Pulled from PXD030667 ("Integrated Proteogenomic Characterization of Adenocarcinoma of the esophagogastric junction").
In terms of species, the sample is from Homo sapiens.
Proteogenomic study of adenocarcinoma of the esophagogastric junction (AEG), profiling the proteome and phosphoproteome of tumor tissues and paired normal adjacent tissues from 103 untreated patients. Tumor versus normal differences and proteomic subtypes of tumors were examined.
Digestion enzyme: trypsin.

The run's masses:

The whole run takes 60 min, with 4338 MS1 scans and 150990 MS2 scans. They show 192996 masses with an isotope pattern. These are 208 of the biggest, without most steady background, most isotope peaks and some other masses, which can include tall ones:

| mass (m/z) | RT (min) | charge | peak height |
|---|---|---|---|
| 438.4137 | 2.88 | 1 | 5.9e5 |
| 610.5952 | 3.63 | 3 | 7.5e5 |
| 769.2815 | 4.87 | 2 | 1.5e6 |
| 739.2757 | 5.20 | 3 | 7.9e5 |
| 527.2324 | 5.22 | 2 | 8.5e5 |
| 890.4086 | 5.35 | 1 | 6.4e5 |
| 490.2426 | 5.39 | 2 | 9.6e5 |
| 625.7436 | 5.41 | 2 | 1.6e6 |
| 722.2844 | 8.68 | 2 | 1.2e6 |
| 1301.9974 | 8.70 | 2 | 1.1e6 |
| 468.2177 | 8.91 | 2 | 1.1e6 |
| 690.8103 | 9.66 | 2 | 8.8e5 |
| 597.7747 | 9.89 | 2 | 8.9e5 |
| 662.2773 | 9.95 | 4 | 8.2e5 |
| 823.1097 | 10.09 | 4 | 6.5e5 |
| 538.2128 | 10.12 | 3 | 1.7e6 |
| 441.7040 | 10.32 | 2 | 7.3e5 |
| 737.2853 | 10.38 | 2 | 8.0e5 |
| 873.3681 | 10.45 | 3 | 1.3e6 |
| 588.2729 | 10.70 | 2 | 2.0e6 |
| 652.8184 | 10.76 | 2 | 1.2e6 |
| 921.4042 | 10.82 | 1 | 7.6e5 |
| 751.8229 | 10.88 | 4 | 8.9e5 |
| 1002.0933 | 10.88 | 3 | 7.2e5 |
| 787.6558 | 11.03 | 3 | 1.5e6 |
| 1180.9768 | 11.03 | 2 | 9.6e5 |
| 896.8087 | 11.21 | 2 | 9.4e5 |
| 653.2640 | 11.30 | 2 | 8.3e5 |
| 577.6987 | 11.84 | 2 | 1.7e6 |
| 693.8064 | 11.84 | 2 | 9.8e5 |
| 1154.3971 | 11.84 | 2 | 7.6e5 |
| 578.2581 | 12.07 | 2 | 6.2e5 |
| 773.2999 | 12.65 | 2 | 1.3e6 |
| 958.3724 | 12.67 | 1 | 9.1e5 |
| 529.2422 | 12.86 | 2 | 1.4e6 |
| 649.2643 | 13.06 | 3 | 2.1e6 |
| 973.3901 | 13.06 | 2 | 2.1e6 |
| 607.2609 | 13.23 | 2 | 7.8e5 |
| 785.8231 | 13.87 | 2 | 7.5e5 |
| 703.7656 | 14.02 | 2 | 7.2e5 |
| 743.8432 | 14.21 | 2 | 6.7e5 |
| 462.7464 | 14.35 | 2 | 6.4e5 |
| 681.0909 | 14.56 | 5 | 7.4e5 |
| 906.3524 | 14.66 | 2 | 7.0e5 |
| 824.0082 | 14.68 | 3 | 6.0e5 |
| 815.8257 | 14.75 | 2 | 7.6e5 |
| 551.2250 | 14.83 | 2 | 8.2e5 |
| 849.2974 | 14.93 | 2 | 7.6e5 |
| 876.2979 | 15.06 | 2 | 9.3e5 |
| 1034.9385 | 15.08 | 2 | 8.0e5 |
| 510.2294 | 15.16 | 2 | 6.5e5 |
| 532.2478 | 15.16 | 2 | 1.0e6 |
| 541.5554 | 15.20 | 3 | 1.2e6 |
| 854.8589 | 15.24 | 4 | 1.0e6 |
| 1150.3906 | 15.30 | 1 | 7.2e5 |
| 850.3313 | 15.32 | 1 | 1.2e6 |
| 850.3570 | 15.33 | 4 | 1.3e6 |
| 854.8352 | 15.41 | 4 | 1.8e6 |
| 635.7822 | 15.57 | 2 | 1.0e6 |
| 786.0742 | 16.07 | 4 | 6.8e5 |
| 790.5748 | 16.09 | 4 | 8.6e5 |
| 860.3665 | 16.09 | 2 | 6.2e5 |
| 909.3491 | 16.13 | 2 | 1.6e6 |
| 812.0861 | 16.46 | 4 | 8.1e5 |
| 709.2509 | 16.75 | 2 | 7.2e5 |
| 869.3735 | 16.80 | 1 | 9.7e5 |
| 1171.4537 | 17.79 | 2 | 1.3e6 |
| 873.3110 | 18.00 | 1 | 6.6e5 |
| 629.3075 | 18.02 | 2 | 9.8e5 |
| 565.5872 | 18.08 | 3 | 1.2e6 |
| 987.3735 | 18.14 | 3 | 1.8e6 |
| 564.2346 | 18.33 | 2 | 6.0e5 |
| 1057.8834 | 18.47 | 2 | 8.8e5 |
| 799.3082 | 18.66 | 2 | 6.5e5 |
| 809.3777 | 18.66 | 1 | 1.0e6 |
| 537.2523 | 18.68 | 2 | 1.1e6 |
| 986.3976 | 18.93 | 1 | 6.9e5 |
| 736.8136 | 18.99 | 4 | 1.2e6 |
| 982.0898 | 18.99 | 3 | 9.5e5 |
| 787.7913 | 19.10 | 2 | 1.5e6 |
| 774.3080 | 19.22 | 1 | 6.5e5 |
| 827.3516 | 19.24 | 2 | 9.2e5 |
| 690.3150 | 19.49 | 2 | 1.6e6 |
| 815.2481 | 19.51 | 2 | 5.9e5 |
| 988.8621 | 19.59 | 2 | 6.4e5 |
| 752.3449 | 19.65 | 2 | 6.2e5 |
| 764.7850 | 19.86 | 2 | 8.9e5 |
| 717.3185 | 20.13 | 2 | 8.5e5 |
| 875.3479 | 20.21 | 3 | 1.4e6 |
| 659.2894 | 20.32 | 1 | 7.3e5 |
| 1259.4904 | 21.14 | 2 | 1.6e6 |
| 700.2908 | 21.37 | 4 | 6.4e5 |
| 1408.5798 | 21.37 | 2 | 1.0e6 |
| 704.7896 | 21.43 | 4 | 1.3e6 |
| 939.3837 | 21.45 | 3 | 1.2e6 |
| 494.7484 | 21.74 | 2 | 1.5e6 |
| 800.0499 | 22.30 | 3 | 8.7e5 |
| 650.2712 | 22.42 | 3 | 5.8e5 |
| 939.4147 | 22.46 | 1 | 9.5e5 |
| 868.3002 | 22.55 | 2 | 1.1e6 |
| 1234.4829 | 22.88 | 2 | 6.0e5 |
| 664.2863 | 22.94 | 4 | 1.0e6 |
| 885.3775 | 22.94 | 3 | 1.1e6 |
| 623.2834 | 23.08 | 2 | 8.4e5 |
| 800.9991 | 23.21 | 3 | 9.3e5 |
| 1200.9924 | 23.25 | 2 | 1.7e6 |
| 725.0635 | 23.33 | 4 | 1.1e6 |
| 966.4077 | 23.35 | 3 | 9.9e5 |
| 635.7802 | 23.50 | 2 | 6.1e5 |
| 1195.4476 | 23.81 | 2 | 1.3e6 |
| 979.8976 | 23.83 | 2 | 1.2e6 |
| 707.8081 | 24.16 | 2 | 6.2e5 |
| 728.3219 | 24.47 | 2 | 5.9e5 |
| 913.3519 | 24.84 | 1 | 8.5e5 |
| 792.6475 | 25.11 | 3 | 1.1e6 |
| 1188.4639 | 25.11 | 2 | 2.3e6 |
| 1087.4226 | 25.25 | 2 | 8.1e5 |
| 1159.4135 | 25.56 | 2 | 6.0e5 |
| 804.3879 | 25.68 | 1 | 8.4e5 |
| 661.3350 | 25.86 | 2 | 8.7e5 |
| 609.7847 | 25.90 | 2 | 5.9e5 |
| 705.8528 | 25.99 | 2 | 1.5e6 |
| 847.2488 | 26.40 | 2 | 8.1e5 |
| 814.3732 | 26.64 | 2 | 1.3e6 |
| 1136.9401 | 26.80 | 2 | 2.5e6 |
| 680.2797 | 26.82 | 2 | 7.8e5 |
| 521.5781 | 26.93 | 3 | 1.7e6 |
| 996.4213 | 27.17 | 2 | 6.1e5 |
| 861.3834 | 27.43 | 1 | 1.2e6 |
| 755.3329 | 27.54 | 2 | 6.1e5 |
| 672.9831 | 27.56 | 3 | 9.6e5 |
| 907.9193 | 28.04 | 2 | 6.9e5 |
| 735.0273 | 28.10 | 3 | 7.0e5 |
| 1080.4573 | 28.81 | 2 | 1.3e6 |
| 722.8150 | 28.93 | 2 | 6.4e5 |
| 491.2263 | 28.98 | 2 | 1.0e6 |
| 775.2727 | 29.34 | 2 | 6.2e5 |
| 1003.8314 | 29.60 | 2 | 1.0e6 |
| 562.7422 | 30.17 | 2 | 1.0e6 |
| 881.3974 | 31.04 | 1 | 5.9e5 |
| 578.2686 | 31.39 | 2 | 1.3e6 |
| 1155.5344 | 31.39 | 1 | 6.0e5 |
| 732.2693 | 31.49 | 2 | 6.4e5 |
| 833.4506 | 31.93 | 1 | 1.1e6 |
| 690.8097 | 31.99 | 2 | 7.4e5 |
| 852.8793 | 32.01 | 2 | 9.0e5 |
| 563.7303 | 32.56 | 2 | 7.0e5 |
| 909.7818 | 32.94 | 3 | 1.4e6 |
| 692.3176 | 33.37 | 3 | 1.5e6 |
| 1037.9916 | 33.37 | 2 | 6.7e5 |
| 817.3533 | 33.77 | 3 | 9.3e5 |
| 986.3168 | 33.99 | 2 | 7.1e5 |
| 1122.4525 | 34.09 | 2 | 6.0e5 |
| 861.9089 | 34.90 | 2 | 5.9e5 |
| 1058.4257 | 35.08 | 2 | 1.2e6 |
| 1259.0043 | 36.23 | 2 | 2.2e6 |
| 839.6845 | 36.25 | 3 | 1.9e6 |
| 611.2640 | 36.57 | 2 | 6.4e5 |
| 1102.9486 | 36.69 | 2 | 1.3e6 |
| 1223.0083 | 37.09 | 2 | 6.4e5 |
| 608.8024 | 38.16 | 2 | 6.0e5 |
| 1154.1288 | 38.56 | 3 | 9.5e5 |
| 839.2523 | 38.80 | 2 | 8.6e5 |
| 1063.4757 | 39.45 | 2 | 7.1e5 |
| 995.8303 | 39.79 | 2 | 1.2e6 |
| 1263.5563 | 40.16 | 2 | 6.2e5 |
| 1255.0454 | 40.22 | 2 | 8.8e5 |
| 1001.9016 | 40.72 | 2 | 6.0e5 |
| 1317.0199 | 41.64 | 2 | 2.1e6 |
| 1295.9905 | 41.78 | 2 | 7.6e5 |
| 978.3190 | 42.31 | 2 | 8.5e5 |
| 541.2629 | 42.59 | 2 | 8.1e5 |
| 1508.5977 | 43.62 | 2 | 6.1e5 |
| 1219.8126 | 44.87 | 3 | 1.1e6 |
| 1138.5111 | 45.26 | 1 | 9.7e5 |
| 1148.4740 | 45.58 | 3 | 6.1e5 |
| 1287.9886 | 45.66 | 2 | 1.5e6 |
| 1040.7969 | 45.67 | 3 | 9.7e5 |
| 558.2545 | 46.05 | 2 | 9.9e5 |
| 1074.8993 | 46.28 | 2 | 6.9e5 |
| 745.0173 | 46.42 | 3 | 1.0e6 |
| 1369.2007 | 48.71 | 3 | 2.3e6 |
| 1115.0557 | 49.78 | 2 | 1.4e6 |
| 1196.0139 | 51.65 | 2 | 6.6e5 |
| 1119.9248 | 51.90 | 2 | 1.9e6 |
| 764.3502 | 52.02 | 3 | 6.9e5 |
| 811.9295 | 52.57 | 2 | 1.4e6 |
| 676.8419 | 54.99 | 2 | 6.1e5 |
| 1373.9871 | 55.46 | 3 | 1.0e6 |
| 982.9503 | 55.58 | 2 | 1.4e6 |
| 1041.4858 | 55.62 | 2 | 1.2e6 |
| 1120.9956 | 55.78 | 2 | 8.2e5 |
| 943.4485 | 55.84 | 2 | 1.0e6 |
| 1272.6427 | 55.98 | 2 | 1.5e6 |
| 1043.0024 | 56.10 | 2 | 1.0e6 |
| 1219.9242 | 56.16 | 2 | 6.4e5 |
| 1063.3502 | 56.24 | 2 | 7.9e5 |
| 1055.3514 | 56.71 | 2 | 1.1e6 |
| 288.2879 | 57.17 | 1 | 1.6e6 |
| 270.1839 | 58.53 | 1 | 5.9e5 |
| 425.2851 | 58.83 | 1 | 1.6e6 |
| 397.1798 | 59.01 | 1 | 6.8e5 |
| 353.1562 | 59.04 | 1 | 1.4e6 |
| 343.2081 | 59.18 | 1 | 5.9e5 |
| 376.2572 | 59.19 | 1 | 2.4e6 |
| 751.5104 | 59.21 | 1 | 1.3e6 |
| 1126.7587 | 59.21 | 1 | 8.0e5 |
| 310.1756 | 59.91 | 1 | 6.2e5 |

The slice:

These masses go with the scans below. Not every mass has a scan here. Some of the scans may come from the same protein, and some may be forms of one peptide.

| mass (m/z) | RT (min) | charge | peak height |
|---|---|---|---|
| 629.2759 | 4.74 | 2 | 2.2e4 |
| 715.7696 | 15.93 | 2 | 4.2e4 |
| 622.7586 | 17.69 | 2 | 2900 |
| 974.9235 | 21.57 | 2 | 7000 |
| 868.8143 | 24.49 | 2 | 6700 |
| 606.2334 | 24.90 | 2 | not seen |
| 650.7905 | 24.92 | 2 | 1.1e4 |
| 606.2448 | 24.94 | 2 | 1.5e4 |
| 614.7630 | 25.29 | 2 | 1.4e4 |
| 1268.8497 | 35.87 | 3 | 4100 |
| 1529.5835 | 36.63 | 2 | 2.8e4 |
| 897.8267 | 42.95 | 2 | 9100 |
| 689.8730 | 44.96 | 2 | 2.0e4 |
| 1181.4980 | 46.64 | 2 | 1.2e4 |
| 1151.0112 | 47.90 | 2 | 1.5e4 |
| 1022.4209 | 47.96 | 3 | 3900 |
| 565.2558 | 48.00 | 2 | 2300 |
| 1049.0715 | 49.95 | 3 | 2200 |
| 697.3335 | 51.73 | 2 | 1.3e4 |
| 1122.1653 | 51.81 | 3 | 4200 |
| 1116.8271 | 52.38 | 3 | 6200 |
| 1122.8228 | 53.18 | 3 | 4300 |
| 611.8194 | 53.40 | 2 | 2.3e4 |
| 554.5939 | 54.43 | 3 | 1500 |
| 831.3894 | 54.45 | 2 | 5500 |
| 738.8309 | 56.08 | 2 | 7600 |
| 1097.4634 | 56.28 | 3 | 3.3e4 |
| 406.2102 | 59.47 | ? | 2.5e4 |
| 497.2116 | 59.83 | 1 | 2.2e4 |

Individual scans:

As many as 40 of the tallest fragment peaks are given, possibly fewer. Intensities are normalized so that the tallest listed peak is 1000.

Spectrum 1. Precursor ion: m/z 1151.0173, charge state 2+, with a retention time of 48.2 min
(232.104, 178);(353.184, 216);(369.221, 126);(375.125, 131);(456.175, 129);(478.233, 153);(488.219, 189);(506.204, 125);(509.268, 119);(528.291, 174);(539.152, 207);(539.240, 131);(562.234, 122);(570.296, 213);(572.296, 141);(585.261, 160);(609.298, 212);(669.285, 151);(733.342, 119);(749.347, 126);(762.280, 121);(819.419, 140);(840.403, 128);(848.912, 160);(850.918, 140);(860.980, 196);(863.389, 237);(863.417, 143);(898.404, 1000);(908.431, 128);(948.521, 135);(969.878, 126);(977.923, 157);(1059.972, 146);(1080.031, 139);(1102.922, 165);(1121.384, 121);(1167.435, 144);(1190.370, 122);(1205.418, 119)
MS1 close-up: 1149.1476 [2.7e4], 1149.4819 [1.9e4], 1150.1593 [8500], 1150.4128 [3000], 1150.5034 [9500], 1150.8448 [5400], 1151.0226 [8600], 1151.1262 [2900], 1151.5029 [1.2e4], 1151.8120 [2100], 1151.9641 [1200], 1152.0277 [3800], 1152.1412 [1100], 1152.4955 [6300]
Likeliest peptide: none found

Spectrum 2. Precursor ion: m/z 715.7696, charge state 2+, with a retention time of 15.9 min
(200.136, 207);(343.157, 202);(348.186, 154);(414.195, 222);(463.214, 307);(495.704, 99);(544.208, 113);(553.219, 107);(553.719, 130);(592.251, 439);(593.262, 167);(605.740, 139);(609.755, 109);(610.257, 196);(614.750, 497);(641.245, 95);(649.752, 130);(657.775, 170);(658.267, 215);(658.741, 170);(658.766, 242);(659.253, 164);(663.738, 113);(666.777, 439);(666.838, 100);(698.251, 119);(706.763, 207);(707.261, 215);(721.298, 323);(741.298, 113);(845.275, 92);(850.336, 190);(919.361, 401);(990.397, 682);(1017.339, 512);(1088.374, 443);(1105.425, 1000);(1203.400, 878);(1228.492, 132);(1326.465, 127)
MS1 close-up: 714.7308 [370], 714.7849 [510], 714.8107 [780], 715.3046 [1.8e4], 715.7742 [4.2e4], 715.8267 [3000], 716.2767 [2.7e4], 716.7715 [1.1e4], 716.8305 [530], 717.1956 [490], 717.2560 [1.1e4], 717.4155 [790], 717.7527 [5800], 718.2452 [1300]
Likeliest peptide: NLDAS[+79.9663]EEEDSNK
Posterior probability: 0.99
Also possible: none found
Labelled peaks: 1105.425 = y10-H3PO4, 1203.400 = y10, 990.397 = y9-H3PO4, 1017.339 = y8, 1088.374 = y9, 592.251 = y5, 666.777 = parent-H3PO4(2+), 919.361 = y8-H3PO4, 721.298 = y6, 463.214 = y4, 414.195 = b4, 707.261 = parent-NH3(2+), 200.136 = a2, 706.763 = parent-H2O(2+), 343.157 = b3, 850.336 = y7, 658.741 = y11(2+), 348.186 = y3, 553.719 = y10-H3PO4(2+) isotope, 741.298 = b7-H3PO4, 609.755 = y11-H3PO4(2+), 553.219 = y10-H3PO4(2+), 495.704 = y9-H3PO4(2+)

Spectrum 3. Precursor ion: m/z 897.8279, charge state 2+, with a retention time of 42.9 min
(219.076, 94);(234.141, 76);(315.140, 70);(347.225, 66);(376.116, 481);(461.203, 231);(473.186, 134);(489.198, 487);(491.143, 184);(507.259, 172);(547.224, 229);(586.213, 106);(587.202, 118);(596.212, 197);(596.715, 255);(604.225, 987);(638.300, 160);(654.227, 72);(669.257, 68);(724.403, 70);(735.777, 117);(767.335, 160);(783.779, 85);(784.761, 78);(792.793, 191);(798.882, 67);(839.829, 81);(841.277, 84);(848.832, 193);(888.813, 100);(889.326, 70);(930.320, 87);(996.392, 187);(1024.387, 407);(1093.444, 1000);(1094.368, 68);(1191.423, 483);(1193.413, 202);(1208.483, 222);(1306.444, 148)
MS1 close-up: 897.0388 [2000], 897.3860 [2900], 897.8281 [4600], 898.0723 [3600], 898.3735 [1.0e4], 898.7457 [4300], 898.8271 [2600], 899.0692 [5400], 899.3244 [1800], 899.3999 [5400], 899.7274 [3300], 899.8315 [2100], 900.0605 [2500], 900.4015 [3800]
Likeliest peptide: LDMEDPS[+79.9663]C[+57.0215]EMC[+57.0215]LSK
Posterior probability: 0.99
Also possible: none found
Labelled peaks: 1093.444 = y9-H3PO4, 604.225 = b5, 489.198 = b4, 1191.423 = y9, 376.116 = internal DME, 596.715 = y9(2+) isotope, 461.203 = a4, 547.224 = y9-H3PO4(2+), 1208.483 = y10-H3PO4, 596.212 = y9(2+), 848.832 = parent-H3PO4(2+), 996.392 = y8-H3PO4, 491.143 = internal DMED, 507.259 = y4, 767.335 = y6, 638.300 = y5, 1306.444 = y10, 587.202 = y9-H2O(2+), 586.213 = b5-H2O, 888.813 = parent-H2O(2+), 930.320 = b8-H3PO4, 783.779 = y12(2+), 841.277 = y13(2+), 234.141 = y2, 889.326 = parent-NH3(2+), 1094.368 = y8, 669.257 = y11-H3PO4(2+), 347.225 = y3

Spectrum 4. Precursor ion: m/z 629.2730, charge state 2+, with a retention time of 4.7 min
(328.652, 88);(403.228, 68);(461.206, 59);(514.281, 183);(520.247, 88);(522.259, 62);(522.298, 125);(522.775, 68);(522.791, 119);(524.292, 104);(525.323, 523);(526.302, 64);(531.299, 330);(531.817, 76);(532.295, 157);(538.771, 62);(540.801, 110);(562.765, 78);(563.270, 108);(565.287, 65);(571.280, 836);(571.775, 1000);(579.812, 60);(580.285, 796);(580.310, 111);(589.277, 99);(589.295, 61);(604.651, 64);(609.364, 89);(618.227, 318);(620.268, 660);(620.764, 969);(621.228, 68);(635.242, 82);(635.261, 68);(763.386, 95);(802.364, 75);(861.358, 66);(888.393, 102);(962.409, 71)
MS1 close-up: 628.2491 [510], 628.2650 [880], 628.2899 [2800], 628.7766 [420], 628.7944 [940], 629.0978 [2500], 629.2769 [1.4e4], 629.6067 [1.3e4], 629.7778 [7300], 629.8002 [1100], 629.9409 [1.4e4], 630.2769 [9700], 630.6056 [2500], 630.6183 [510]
Likeliest peptide: SAHTVEHGS[+79.9663]PR
Posterior probability: 0.50
Also possible: SAHT[+79.9663]VEHGSPR (prob. 0.35)
Labelled peaks for the leading candidate: 620.764 = parent-NH3(2+), 580.285 = parent-H3PO4(2+), 620.268 = parent-H2O(2+), 888.393 = b9-H3PO4, 763.386 = y7-H3PO4, 962.409 = y8, 861.358 = y7

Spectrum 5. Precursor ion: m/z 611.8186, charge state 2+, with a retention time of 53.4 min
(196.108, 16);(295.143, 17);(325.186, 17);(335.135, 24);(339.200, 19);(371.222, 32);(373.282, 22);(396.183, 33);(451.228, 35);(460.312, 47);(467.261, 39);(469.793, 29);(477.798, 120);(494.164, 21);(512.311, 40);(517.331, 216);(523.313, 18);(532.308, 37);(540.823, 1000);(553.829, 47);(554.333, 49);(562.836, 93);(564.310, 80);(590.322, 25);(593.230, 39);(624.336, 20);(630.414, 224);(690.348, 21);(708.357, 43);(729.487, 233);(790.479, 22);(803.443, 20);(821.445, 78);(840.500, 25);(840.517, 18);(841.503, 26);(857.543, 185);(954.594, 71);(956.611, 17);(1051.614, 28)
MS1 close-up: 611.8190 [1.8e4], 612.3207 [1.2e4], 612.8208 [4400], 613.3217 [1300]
Likeliest peptide: TS[+79.9663]PQVLGSILK
Posterior probability: 0.95
Also possible: none found
Labelled peaks: 729.487 = y7, 630.414 = y6, 517.331 = y5, 857.543 = y8, 477.798 = y9(2+), 562.836 = parent-H3PO4(2+), 954.594 = y9, 460.312 = y4, 512.311 = y10-H3PO4(2+), 593.230 = b5, 396.183 = b4-H3PO4, 373.282 = y3, 494.164 = b4, 840.517 = y8-NH3, 325.186 = internal PQV

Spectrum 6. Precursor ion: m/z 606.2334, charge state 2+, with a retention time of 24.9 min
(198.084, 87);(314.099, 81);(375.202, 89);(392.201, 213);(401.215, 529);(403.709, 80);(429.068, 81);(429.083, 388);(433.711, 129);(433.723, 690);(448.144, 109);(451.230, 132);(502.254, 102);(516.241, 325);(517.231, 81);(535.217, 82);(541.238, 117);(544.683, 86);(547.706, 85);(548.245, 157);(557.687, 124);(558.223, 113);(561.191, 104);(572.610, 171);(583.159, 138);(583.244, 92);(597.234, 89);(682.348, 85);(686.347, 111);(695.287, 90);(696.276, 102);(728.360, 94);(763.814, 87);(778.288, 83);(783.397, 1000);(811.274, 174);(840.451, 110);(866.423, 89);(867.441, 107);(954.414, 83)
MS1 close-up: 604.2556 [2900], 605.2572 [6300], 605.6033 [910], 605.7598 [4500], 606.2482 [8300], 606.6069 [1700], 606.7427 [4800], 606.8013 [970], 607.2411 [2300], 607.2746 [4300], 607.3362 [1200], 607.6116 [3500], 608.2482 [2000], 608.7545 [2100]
Likeliest peptide: C[+57.0215]ST[+79.9663]PGLDPER
Posterior probability: 0.85
Also possible: C[+57.0215]S[+79.9663]TPGLDPER (prob. 0.10)
Labelled peaks for the leading candidate: 783.397 = y7, 433.723 = y8-H3PO4(2+), 401.215 = y3, 429.083 = b3, 516.241 = y4, 392.201 = y7(2+), 811.274 = b7, 583.159 = b5, 686.347 = y6, 597.234 = parent-H2O(2+)

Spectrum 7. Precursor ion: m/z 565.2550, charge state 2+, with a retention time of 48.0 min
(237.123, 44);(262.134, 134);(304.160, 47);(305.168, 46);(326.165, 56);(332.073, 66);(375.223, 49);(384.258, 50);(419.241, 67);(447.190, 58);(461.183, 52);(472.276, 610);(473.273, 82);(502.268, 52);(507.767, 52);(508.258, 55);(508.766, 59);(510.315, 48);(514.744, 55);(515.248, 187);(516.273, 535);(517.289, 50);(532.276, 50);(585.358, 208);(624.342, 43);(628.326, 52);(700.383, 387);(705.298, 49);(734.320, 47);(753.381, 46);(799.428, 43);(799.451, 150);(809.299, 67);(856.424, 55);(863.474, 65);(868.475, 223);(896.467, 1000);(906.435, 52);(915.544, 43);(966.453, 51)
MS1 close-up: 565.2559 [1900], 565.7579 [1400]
Likeliest peptide: YS[+79.9663]VDIPLDK
Posterior probability: 0.99
Also possible: none found
Labelled peaks: 472.276 = y4, 516.273 = parent-H3PO4(2+), 700.383 = y6, 868.475 = y8-H3PO4, 585.358 = y5, 799.451 = y7, 447.190 = b4-H3PO4, 966.453 = y8, 375.223 = y3

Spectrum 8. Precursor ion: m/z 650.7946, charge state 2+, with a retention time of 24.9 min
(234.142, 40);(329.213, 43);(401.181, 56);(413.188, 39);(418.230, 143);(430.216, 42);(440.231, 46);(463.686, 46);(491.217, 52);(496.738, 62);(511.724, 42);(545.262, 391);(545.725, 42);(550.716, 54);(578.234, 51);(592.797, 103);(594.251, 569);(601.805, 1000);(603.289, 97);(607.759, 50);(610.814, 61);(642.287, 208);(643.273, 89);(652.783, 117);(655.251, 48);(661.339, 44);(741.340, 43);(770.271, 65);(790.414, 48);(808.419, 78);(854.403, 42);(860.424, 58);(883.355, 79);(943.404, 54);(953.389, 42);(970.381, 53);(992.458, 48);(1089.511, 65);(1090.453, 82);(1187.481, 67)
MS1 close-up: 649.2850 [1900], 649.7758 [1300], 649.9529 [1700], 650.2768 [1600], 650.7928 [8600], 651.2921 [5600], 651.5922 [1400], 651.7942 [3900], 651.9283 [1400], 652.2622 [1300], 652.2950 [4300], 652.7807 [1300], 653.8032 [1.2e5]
Likeliest peptide: LPDS[+79.9663]FKDSPSK
Posterior probability: 0.99
Also possible: none found
Labelled peaks: 601.805 = parent-H3PO4(2+), 594.251 = y10(2+), 545.262 = y10-H3PO4(2+), 642.287 = parent-NH3(2+), 418.230 = y4, 1090.453 = y9, 883.355 = b7, 808.419 = y7, 1187.481 = y10, 770.271 = internal PDS[+79.9663]FKD, 1089.511 = y10-H3PO4, 496.738 = y9-H3PO4(2+), 970.381 = b8, 790.414 = y7-H2O, 992.458 = y9-H3PO4, 655.251 = internal PDS[+79.9663]FK, 661.339 = y6, 545.725 = y9(2+), 234.142 = y2

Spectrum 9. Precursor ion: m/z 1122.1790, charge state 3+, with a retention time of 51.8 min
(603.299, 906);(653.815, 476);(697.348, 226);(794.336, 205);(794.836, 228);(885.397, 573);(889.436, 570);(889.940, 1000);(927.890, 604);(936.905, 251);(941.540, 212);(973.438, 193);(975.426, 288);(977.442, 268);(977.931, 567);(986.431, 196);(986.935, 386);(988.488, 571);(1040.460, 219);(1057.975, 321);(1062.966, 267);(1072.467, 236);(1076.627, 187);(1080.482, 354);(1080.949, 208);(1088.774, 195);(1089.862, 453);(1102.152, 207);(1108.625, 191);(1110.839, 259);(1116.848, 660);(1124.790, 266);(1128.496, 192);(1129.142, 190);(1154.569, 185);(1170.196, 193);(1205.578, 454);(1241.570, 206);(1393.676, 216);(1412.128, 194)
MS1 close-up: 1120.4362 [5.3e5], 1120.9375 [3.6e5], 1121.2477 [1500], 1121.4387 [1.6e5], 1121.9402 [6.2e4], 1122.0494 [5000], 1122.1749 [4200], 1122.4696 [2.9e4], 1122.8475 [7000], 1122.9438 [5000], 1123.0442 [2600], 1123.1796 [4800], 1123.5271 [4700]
Likeliest peptide: RDPSSNDINGGM[+15.9949]EPTPSTVSTPS[+79.9663]PSADLLGLR
Posterior probability: 0.80
Also possible: RDPSSNDINGGM[+15.9949]EPTPSTVSTPSPS[+79.9663]ADLLGLR (prob. 0.05)
Labelled peaks for the leading candidate: 889.940 = y17(2+) isotope, 603.299 = y11(2+), 927.890 = b18-H2O(2+), 885.397 = b8, 988.488 = y19(2+), 889.436 = y17(2+), 977.931 = b19-NH3(2+), 653.815 = y12(2+), 1205.578 = y11, 986.935 = b19(2+) isotope, 1080.482 = b21(2+), 977.442 = b19-H2O(2+), 936.905 = b18(2+), 794.836 = b15(2+) isotope, 697.348 = y13(2+), 1393.676 = y13, 941.540 = y9, 794.336 = b15(2+), 986.431 = b19(2+)

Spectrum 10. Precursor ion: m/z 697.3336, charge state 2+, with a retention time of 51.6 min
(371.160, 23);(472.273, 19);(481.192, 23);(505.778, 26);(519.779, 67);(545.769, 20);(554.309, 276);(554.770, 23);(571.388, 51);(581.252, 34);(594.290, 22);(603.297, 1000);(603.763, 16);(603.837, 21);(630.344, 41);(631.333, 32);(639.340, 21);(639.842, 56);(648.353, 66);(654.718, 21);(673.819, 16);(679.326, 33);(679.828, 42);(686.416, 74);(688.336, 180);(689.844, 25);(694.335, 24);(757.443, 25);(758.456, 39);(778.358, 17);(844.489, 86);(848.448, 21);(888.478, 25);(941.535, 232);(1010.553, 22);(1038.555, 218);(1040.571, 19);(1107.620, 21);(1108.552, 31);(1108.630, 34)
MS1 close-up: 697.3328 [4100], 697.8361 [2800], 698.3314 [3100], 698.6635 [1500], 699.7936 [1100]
Likeliest peptide: STPS[+79.9663]PSADLLGLR
Posterior probability: 0.99
Also possible: none found
Labelled peaks: 603.297 = y11(2+), 554.309 = y11-H3PO4(2+), 941.535 = y9, 688.336 = parent-H2O(2+), 844.489 = y8, 686.416 = y6, 648.353 = parent-H3PO4(2+), 571.388 = y5, 505.778 = y10-H3PO4(2+), 554.770 = y10(2+), 594.290 = y11-H2O(2+), 1010.553 = y10-H3PO4, 545.769 = y10-H2O(2+)

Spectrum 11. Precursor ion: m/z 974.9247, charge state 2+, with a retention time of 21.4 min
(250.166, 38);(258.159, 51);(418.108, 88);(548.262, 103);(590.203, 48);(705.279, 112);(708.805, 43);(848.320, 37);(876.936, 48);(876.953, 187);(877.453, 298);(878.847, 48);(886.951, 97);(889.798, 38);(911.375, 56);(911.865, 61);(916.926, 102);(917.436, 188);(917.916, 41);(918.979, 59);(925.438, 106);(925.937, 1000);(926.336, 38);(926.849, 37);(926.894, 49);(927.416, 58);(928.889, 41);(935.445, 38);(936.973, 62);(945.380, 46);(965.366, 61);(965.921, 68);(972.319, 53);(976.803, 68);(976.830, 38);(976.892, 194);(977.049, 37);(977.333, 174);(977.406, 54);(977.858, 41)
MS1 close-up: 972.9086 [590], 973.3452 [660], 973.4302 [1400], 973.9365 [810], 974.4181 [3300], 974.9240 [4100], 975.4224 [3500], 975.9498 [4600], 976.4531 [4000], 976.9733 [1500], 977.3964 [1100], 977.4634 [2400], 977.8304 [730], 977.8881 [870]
Likeliest peptide: TRSRS[+79.9663]PES[+79.9663]QVIGENTK
Posterior probability: 0.20
Also possible: TRS[+79.9663]RS[+79.9663]PESQVIGENTK (prob. 0.10); TRSRS[+79.9663]PESQVIGENT[+79.9663]K (prob. 0.10); TRS[+79.9663]RSPES[+79.9663]QVIGENTK (prob. 0.05)
Labelled peaks for the leading candidate: 925.937 = parent-H3PO4(2+), 548.262 = y5, 965.921 = parent-H2O(2+), 258.159 = b2

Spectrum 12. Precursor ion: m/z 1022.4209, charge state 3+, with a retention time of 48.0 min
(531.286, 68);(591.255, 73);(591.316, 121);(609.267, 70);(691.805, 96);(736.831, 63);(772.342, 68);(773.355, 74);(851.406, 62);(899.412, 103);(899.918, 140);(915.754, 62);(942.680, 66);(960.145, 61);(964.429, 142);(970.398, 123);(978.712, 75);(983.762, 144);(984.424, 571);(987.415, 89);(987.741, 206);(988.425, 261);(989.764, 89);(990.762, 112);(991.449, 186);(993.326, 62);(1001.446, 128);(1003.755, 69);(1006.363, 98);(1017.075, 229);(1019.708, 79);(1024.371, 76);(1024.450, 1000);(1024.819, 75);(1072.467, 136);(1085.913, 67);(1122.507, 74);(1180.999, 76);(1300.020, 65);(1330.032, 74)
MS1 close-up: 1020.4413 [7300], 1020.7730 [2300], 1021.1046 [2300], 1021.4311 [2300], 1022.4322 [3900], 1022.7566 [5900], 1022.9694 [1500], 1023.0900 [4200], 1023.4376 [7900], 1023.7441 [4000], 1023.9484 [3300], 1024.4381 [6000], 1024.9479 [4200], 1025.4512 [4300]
Likeliest peptide: ASFSS[+79.9663]FDTTDEGPVYC[+57.0215]VPHEEAPAESR
Posterior probability: 0.20
Also possible: ASFS[+79.9663]SFDTTDEGPVYC[+57.0215]VPHEEAPAESR (prob. 0.20); AS[+79.9663]FSSFDTTDEGPVYC[+57.0215]VPHEEAPAESR (prob. 0.15)
Labelled peaks for the leading candidate: 899.918 = y16(2+) isotope, 899.412 = y16(2+), 1006.363 = b9-H2O, 989.764 = parent-H3PO4(3+), 1024.371 = b9, 1122.507 = y10, 609.267 = b6-H3PO4

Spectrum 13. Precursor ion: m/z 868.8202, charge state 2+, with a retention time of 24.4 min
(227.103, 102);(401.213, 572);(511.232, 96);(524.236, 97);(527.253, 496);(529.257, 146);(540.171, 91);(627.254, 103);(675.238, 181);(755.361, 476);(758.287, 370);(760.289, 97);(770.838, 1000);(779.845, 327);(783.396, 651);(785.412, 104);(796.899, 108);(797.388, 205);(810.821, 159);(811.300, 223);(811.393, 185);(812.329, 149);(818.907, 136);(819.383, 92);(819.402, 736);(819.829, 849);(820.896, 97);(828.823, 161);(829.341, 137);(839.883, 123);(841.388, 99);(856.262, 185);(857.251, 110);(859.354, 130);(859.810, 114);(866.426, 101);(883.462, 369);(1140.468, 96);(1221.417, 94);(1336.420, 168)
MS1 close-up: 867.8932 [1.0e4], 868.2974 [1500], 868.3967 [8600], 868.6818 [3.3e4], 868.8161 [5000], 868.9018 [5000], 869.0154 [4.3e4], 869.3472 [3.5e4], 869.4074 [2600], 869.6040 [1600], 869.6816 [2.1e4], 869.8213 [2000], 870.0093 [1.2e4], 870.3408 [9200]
Likeliest peptide: DSSRC[+57.0215]S[+79.9663]T[+79.9663]PGLDPER
Posterior probability: 0.35
Also possible: DS[+79.9663]SRC[+57.0215]ST[+79.9663]PGLDPER (prob. 0.25); DSS[+79.9663]RC[+57.0215]ST[+79.9663]PGLDPER (prob. 0.25)
Labelled peaks for the leading candidate: 819.829 = parent-H3PO4(2+), 783.396 = y7, 401.213 = y3, 811.300 = y13(2+), 856.262 = b7-H3PO4, 1336.420 = b11, 859.810 = parent-H2O(2+), 866.426 = y8-H3PO4

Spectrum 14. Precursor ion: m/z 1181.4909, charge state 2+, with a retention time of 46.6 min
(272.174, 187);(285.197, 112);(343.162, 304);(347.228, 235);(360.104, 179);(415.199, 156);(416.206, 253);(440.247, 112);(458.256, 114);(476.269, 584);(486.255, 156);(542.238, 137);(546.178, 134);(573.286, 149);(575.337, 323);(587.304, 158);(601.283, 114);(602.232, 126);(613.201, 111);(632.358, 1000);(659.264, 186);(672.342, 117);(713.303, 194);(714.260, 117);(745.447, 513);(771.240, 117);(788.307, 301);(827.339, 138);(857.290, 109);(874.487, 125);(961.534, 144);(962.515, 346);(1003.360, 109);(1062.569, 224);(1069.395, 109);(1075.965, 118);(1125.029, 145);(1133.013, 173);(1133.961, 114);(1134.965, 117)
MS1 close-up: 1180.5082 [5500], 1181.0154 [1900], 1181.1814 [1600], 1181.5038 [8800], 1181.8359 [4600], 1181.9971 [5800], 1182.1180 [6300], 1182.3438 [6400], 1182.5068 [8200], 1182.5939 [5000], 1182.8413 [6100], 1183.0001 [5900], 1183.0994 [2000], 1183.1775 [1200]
Likeliest peptide: IWDEDEES[+79.9663]TDTSEIGVETVK
Posterior probability: 0.75
Also possible: IWDEDEEST[+79.9663]DTSEIGVETVK (prob. 0.20)
Labelled peaks for the leading candidate: 632.358 = y6, 476.269 = y4, 745.447 = y7, 575.337 = y5, 788.307 = b6, 347.228 = y3, 1062.569 = y10, 272.174 = a2, 659.264 = b5, 360.104 = internal DED, 415.199 = b3, 961.534 = y9, 874.487 = y8, 1075.965 = y19-H3PO4(2+), 458.256 = y4-H2O

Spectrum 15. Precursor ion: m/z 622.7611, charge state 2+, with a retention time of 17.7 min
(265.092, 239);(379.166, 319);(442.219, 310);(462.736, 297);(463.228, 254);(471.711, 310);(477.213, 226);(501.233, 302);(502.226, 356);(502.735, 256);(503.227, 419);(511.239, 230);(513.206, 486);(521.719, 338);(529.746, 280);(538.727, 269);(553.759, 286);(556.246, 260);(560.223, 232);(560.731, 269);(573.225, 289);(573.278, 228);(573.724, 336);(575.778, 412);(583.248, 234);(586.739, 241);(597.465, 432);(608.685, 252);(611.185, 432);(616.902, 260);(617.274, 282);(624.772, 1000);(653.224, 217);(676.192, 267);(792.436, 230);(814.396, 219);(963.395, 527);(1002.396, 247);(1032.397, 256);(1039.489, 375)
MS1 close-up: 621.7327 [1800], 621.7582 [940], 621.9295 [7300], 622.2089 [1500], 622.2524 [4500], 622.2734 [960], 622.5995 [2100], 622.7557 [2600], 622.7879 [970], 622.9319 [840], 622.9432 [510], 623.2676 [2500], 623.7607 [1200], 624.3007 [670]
Likeliest peptide: ELKPM[+15.9949]AS[+79.9663]GASSA
Posterior probability: 0.60
Also possible: none found
Labelled peaks: 963.395 = b9-H2O, 442.219 = b9-H3PO4(2+), 1002.396 = y10

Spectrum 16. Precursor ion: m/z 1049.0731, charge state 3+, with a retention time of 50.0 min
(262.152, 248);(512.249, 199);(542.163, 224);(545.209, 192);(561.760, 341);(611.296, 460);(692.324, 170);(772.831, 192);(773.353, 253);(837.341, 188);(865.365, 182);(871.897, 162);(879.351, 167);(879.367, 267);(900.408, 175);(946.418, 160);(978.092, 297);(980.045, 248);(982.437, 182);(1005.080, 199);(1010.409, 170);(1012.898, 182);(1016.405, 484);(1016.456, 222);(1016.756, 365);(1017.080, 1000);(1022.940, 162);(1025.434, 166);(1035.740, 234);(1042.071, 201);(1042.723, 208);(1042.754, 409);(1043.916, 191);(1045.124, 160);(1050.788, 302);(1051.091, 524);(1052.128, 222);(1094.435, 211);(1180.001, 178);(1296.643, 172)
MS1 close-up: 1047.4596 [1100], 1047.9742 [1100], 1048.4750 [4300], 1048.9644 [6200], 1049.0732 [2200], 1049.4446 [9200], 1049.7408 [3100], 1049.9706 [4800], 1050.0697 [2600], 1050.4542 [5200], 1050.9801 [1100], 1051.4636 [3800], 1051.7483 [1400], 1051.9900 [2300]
Likeliest peptide: AS[+79.9663]FS[+79.9663]SFDTTDEGPVYC[+57.0215]VPHEEAPAESR
Posterior probability: 0.25
Also possible: ASFS[+79.9663]S[+79.9663]FDTTDEGPVYC[+57.0215]VPHEEAPAESR (prob. 0.15); AS[+79.9663]FSS[+79.9663]FDTTDEGPVYC[+57.0215]VPHEEAPAESR (prob. 0.15)
Labelled peaks for the leading candidate: 1016.405 = parent-H3PO4(3+), 611.296 = y11(2+), 561.760 = y10(2+), 262.152 = y2, 542.163 = b5-H3PO4, 772.831 = y13(2+), 1180.001 = y21(2+)

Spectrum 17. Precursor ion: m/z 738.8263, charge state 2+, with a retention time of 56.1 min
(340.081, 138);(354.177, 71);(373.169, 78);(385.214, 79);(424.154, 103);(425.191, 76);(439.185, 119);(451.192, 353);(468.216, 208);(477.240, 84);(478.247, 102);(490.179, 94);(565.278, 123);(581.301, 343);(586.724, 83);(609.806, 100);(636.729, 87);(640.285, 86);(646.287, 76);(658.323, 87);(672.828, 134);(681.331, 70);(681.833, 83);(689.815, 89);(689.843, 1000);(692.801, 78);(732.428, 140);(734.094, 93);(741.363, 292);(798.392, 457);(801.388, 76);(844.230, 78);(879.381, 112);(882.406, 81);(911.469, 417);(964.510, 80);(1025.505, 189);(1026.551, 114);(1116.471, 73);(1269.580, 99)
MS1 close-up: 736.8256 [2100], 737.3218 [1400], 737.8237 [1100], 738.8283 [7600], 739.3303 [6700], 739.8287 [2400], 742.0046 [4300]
Likeliest peptide: GS[+79.9663]GGLNLGNFFASR
Posterior probability: 0.90
Also possible: none found
Labelled peaks: 689.843 = parent-H3PO4(2+), 798.392 = y7, 911.469 = y8, 581.301 = b7-H3PO4, 741.363 = y6, 468.216 = b6-H3PO4, 1025.505 = y9, 354.177 = b5-H3PO4

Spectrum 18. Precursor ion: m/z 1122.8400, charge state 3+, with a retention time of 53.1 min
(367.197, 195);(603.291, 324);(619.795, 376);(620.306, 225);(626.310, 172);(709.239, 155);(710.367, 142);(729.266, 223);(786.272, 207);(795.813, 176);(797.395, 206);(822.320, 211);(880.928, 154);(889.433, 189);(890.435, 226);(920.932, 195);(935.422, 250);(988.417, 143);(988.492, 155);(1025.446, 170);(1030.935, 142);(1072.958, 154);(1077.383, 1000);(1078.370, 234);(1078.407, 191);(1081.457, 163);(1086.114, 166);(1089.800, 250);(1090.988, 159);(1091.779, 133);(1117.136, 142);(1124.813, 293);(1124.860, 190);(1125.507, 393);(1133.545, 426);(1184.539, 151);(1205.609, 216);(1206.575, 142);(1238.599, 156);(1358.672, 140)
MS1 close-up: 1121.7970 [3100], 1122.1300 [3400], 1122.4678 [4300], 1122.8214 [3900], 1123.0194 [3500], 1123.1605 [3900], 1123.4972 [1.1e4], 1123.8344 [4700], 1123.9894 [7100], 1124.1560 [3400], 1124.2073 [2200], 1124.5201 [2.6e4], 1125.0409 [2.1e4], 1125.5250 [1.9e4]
Likeliest peptide: not identified

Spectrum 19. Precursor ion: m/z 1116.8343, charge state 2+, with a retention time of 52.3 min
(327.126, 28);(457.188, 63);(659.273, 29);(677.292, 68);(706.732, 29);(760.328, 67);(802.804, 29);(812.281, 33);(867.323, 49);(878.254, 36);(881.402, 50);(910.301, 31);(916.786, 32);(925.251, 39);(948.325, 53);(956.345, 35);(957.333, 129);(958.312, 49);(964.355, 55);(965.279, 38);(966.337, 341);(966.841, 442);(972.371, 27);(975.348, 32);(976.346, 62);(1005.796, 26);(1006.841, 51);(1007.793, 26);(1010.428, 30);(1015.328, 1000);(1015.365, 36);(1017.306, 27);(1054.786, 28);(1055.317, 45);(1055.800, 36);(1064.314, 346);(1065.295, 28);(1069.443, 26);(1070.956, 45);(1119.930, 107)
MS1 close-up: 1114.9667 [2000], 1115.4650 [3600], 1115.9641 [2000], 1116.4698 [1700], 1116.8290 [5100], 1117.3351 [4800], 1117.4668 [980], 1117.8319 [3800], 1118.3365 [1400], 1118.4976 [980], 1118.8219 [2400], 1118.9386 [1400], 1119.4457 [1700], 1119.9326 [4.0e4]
Likeliest peptide: not identified

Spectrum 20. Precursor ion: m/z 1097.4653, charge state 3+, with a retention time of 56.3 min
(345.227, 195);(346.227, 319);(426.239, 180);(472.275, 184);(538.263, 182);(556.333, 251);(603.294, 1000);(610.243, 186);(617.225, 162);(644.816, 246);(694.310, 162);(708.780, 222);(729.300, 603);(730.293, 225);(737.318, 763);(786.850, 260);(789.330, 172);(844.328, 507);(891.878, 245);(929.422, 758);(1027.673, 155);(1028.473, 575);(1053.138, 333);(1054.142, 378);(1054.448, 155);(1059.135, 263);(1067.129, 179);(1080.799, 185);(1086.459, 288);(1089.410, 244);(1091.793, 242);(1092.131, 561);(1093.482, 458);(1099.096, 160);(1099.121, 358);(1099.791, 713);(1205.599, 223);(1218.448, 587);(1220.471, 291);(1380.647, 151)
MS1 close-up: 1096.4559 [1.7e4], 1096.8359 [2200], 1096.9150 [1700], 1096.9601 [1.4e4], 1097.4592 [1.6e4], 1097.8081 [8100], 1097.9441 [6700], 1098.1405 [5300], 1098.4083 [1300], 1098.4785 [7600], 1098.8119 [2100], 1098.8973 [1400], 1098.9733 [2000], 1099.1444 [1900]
Likeliest peptide: DPSSNDIN[+0.9840]GGM[+15.9949]EPTPSTVST[+79.9663]PS[+79.9663]PSADLLGLR picked at isotope +1
Posterior probability: 0.65
Also possible: DPSSNDINGGM[+15.9949]EPTPSTVST[+79.9663]PSPS[+79.9663]ADLLGLR picked at isotope +2 (prob. 0.05); DPSSN[+0.9840]DINGGM[+15.9949]EPTPSTVST[+79.9663]PS[+79.9663]PSADLLGLR picked at isotope +1 (prob. 0.05)
Labelled peaks for the leading candidate: 603.294 = y11(2+), 737.318 = y13(2+), 929.422 = y17(2+), 729.300 = b7, 1028.473 = y19(2+), 844.328 = b8, 786.850 = y14(2+), 644.816 = y12-H3PO4(2+), 1205.599 = y11, 345.227 = y3

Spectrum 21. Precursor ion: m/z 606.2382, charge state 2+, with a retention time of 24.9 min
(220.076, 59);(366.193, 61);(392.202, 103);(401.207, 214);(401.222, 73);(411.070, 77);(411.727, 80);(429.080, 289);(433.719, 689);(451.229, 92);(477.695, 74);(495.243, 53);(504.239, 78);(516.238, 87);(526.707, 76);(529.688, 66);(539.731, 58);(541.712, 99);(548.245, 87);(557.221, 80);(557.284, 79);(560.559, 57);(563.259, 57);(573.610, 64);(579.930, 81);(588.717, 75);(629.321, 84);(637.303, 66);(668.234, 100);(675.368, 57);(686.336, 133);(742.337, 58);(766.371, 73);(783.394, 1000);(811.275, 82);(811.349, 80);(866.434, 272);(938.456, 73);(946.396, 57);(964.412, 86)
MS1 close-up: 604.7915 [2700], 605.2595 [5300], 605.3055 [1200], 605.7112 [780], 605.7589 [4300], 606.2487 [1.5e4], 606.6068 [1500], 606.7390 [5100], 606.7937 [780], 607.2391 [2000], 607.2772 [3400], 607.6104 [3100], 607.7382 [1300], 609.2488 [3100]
Same precursor as scan 6 and at about the same time. The peaks in common include scan 6's b3, b7, y3, y4, y6, y7 and y7(2+).
Likeliest peptide: C[+57.0215]ST[+79.9663]PGLDPER
Posterior probability: 0.95
Also possible: none found
Labelled peaks: 783.394 = y7, 433.719 = y8-H3PO4(2+), 429.080 = b3, 866.434 = y8-H3PO4, 401.207 = y3, 686.336 = y6, 392.202 = y7(2+), 516.238 = y4, 964.412 = y8, 629.321 = y5, 811.275 = b7, 411.070 = b3-H2O, 766.371 = y7-NH3, 220.076 = a2, 946.396 = y8-H2O

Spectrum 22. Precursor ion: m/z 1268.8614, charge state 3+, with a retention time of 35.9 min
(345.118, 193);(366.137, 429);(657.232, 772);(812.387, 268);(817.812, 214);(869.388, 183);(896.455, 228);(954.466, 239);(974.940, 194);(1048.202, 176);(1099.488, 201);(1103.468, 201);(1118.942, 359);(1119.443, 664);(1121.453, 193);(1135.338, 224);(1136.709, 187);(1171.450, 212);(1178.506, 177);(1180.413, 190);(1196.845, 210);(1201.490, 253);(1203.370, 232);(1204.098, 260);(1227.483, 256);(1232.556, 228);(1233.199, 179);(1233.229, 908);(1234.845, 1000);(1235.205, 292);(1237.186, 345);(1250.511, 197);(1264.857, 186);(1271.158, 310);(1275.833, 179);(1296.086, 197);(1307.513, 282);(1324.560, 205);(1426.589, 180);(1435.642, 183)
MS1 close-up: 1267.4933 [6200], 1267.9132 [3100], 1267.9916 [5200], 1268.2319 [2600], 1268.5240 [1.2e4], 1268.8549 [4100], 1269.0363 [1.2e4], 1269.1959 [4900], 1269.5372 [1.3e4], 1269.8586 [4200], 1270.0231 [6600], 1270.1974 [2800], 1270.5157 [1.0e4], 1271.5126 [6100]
Likeliest peptide: REPGETAAAAGPEDTDPGPEGS[+79.9663]EVGEADGEAEAAAEER
Posterior probability: 0.55
Also possible: none found
Labelled peaks: 1119.443 = y22(2+) isotope, 1118.942 = y22(2+), 812.387 = b8, 1201.490 = y12-NH3, 954.466 = b10, 974.940 = b20(2+), 1435.642 = b15-H2O

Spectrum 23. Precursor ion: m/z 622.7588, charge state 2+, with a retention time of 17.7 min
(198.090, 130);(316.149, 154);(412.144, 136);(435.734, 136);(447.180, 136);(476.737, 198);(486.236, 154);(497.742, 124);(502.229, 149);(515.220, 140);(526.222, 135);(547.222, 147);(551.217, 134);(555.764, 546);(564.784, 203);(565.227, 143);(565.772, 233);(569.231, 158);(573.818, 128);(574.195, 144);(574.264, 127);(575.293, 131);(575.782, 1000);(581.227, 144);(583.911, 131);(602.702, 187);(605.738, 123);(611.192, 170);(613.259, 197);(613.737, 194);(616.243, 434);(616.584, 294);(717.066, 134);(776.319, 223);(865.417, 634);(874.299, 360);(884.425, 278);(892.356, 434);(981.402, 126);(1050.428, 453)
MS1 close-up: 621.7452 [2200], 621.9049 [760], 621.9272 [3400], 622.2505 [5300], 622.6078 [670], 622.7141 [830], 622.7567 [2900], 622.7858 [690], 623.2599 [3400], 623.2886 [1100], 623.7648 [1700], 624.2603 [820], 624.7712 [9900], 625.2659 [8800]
Likeliest peptide: ELKPM[+15.9949]AS[+79.9663]GASSA
Posterior probability: 0.55
Also possible: none found
Labelled peaks: 1050.428 = b10-H2O, 892.356 = b8-H2O, 874.299 = y9, 776.319 = y9-H3PO4, 611.192 = internal PM[+15.9949]AS[+79.9663]GA, 569.231 = b11-H2O(2+), 447.180 = b8-NH3(2+), 526.222 = b10-NH3(2+), 981.402 = b9

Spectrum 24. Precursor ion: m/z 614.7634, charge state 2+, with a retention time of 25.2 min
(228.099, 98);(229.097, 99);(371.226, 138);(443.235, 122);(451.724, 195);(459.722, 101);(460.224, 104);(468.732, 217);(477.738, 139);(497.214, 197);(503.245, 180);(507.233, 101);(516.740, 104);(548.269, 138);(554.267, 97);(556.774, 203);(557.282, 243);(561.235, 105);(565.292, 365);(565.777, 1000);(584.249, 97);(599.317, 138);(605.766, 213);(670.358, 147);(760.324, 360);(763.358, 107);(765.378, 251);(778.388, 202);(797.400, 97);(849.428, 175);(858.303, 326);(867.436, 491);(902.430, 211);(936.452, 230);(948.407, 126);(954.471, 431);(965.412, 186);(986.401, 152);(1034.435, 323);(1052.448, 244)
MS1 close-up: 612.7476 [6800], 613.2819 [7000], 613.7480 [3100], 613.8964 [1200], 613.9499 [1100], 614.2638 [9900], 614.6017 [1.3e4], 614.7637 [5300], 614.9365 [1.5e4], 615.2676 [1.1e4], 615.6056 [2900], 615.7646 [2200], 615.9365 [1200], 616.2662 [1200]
Likeliest peptide: ELKPMAS[+79.9663]GASSA
Posterior probability: 0.99
Also possible: none found
Labelled peaks: 565.777 = parent-H3PO4(2+), 867.436 = b9-H3PO4, 954.471 = b10-H3PO4, 760.324 = y9-H3PO4, 858.303 = y9, 1034.435 = b10-H2O, 1052.448 = b10, 605.766 = parent-H2O(2+), 965.412 = b9, 986.401 = y10, 670.358 = b6, 477.738 = b10-H3PO4(2+), 599.317 = b5, 371.226 = b3, 561.235 = b11-H2O(2+)

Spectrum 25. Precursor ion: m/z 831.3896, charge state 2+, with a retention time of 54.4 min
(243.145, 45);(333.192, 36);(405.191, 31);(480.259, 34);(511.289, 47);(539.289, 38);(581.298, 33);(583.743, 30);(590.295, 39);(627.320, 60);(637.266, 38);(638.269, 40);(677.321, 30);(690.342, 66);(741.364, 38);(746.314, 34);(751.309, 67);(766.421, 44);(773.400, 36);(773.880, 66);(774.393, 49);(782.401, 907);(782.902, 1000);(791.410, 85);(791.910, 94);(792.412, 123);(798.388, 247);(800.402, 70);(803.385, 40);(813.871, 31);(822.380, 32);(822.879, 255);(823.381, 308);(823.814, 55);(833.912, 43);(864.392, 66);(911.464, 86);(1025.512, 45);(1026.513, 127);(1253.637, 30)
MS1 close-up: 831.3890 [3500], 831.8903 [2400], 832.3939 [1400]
Against scan 17, the neutral mass is about 185.13 Da heavier. The peaks in common include that scan's y6, y7, y8 and y9.
Likeliest peptide: GKGS[+79.9663]GGLNLGNFFASR
Posterior probability: 0.99
Also possible: none found
Labelled peaks: 782.902 = parent-H3PO4(2+) isotope, 782.401 = parent-H3PO4(2+), 823.381 = parent-NH3(2+) isotope, 822.879 = parent-NH3(2+), 798.388 = y7, 911.464 = y8, 751.309 = b8, 864.392 = b9, 627.320 = y5, 243.145 = b3, 1025.512 = y9, 766.421 = b9-H3PO4, 637.266 = b7, 741.364 = y6, 539.289 = b7-H3PO4, 333.192 = y3, 480.259 = y4, 822.380 = parent-H2O(2+)

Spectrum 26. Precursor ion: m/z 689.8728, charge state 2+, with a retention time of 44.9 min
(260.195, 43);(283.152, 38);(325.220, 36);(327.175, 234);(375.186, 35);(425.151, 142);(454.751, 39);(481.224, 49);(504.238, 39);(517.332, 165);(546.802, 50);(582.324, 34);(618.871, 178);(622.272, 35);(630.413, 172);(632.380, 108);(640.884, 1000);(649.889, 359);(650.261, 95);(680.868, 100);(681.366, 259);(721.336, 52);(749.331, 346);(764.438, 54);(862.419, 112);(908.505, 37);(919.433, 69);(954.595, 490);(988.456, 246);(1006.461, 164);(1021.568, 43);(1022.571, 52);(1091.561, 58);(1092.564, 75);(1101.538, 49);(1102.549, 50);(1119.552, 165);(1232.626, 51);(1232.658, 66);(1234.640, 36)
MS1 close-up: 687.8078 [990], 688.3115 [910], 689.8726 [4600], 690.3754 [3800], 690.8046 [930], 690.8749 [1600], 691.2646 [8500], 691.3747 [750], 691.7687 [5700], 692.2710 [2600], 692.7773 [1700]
Compared with scan 5, this peptide measures about 156.11 Da heavier. The peaks in common include that scan's y5, y6 and y9. Moved by the same mass: that scan's b4 to 650.261 (b5 here), b5 to 749.331 (b6 here).
Likeliest peptide: RTS[+79.9663]PQVLGSILK
Posterior probability: 0.95
Also possible: none found
Labelled peaks: 640.884 = parent-H3PO4(2+), 954.595 = y9, 749.331 = b6, 681.366 = parent-NH3(2+), 988.456 = b9-H2O, 327.175 = b3-H3PO4, 630.413 = y6, 517.332 = y5, 1119.552 = b10, 1006.461 = b9, 425.151 = b3, 862.419 = b7, 680.868 = parent-H2O(2+), 650.261 = b5, 919.433 = b8, 764.438 = b7-H3PO4, 1022.571 = b10-H3PO4 isotope, 721.336 = a6, 1232.626 = b11, 1102.549 = b10-H2O isotope, 1101.538 = b10-H2O, 260.195 = y2, 1021.568 = b10-H3PO4, 454.751 = b9-H3PO4(2+), 582.324 = internal PQVLGS

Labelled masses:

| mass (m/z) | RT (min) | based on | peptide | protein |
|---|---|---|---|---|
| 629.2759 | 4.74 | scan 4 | SAHTVEHGS[+79.9663]PR (site uncertain) | SCARF2 |
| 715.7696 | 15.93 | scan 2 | NLDAS[+79.9663]EEEDSNK | ZRANB2 (or a close relative) |
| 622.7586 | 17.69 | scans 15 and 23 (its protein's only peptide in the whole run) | ELKPM[+15.9949]AS[+79.9663]GASSA (uncertain) | SLC44A1, if the peptide is right (rests on one peptide) |
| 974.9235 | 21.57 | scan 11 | TRSRS[+79.9663]PES[+79.9663]QVIGENTK (only a guess) | ZRANB2, if the peptide is right |
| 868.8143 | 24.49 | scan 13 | DSSRC[+57.0215]S[+79.9663]T[+79.9663]PGLDPER (site uncertain) | MTHFR |
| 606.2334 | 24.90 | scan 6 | C[+57.0215]ST[+79.9663]PGLDPER (site uncertain) | MTHFR |
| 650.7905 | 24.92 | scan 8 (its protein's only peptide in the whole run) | LPDS[+79.9663]FKDSPSK | STOM (rests on one peptide) |
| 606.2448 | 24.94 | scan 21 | C[+57.0215]ST[+79.9663]PGLDPER | MTHFR |
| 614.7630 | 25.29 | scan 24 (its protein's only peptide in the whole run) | ELKPMAS[+79.9663]GASSA | SLC44A1 (rests on one peptide) |
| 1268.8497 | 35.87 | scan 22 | REPGETAAAAGPEDTDPGPEGS[+79.9663]EVGEADGEAEAAAEER (uncertain) | ZNF316, if the peptide is right |
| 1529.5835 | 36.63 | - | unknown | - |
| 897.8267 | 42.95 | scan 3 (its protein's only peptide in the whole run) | LDMEDPS[+79.9663]C[+57.0215]EMC[+57.0215]LSK | ACVR1B (rests on one peptide) |
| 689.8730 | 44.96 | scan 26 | RTS[+79.9663]PQVLGSILK | NUFIP2 |
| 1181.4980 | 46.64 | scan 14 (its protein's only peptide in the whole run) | IWDEDEES[+79.9663]TDTSEIGVETVK (site uncertain) | ARMCX1 (rests on one peptide) |
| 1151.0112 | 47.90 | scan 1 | unknown | - |
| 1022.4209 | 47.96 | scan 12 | ASFSS[+79.9663]FDTTDEGPVYC[+57.0215]VPHEEAPAESR (only a guess) | SCARF2, if the peptide is right |
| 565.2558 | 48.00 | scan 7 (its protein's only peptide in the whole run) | YS[+79.9663]VDIPLDK | RPL27 (rests on one peptide) |
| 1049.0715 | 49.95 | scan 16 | AS[+79.9663]FS[+79.9663]SFDTTDEGPVYC[+57.0215]VPHEEAPAESR (only a guess) | SCARF2, if the peptide is right |
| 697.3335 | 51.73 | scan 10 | STPS[+79.9663]PSADLLGLR | AP2A1 |
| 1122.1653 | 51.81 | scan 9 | RDPSSNDINGGM[+15.9949]EPTPSTVSTPS[+79.9663]PSADLLGLR (site uncertain) | AP2A1 |
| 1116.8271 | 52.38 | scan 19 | unknown | - |
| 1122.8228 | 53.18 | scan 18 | unknown | - |
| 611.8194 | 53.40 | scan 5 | TS[+79.9663]PQVLGSILK | NUFIP2 |
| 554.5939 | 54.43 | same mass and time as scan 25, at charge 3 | GKGS[+79.9663]GGLNLGNFFASR | PAM |
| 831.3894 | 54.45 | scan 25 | GKGS[+79.9663]GGLNLGNFFASR | PAM |
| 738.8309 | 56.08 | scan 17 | GS[+79.9663]GGLNLGNFFASR | PAM |
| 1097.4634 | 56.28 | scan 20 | DPSSNDIN[+0.9840]GGM[+15.9949]EPTPSTVST[+79.9663]PS[+79.9663]PSADLLGLR picked at isotope +1 (uncertain) | AP2A1, if the peptide is right |
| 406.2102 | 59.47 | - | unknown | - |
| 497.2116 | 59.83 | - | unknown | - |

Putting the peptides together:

- Scans 5 and 26: 2 peptides of FMR1-interacting protein NUFIP2 (NUFIP2, Q7Z417). These scans cover residues 570-581 of its 695 residues.
- Scans 6, 13 and 21: 2 peptides of Methylenetetrahydrofolate reductase (NADPH) (MTHFR, P42898). These scans cover residues 28-41 of its 656 residues.
- Scans 9 and 10: 2 peptides of AP-2 complex subunit alpha-1 (AP2A1, O95782). These scans cover residues 633-664 of its 977 residues. Scan 20 may belong here too.
- Scans 17 and 25: 2 peptides of Peptidyl-glycine alpha-amidating monooxygenase (PAM, P19021). These scans cover residues 915-930 of its 973 residues.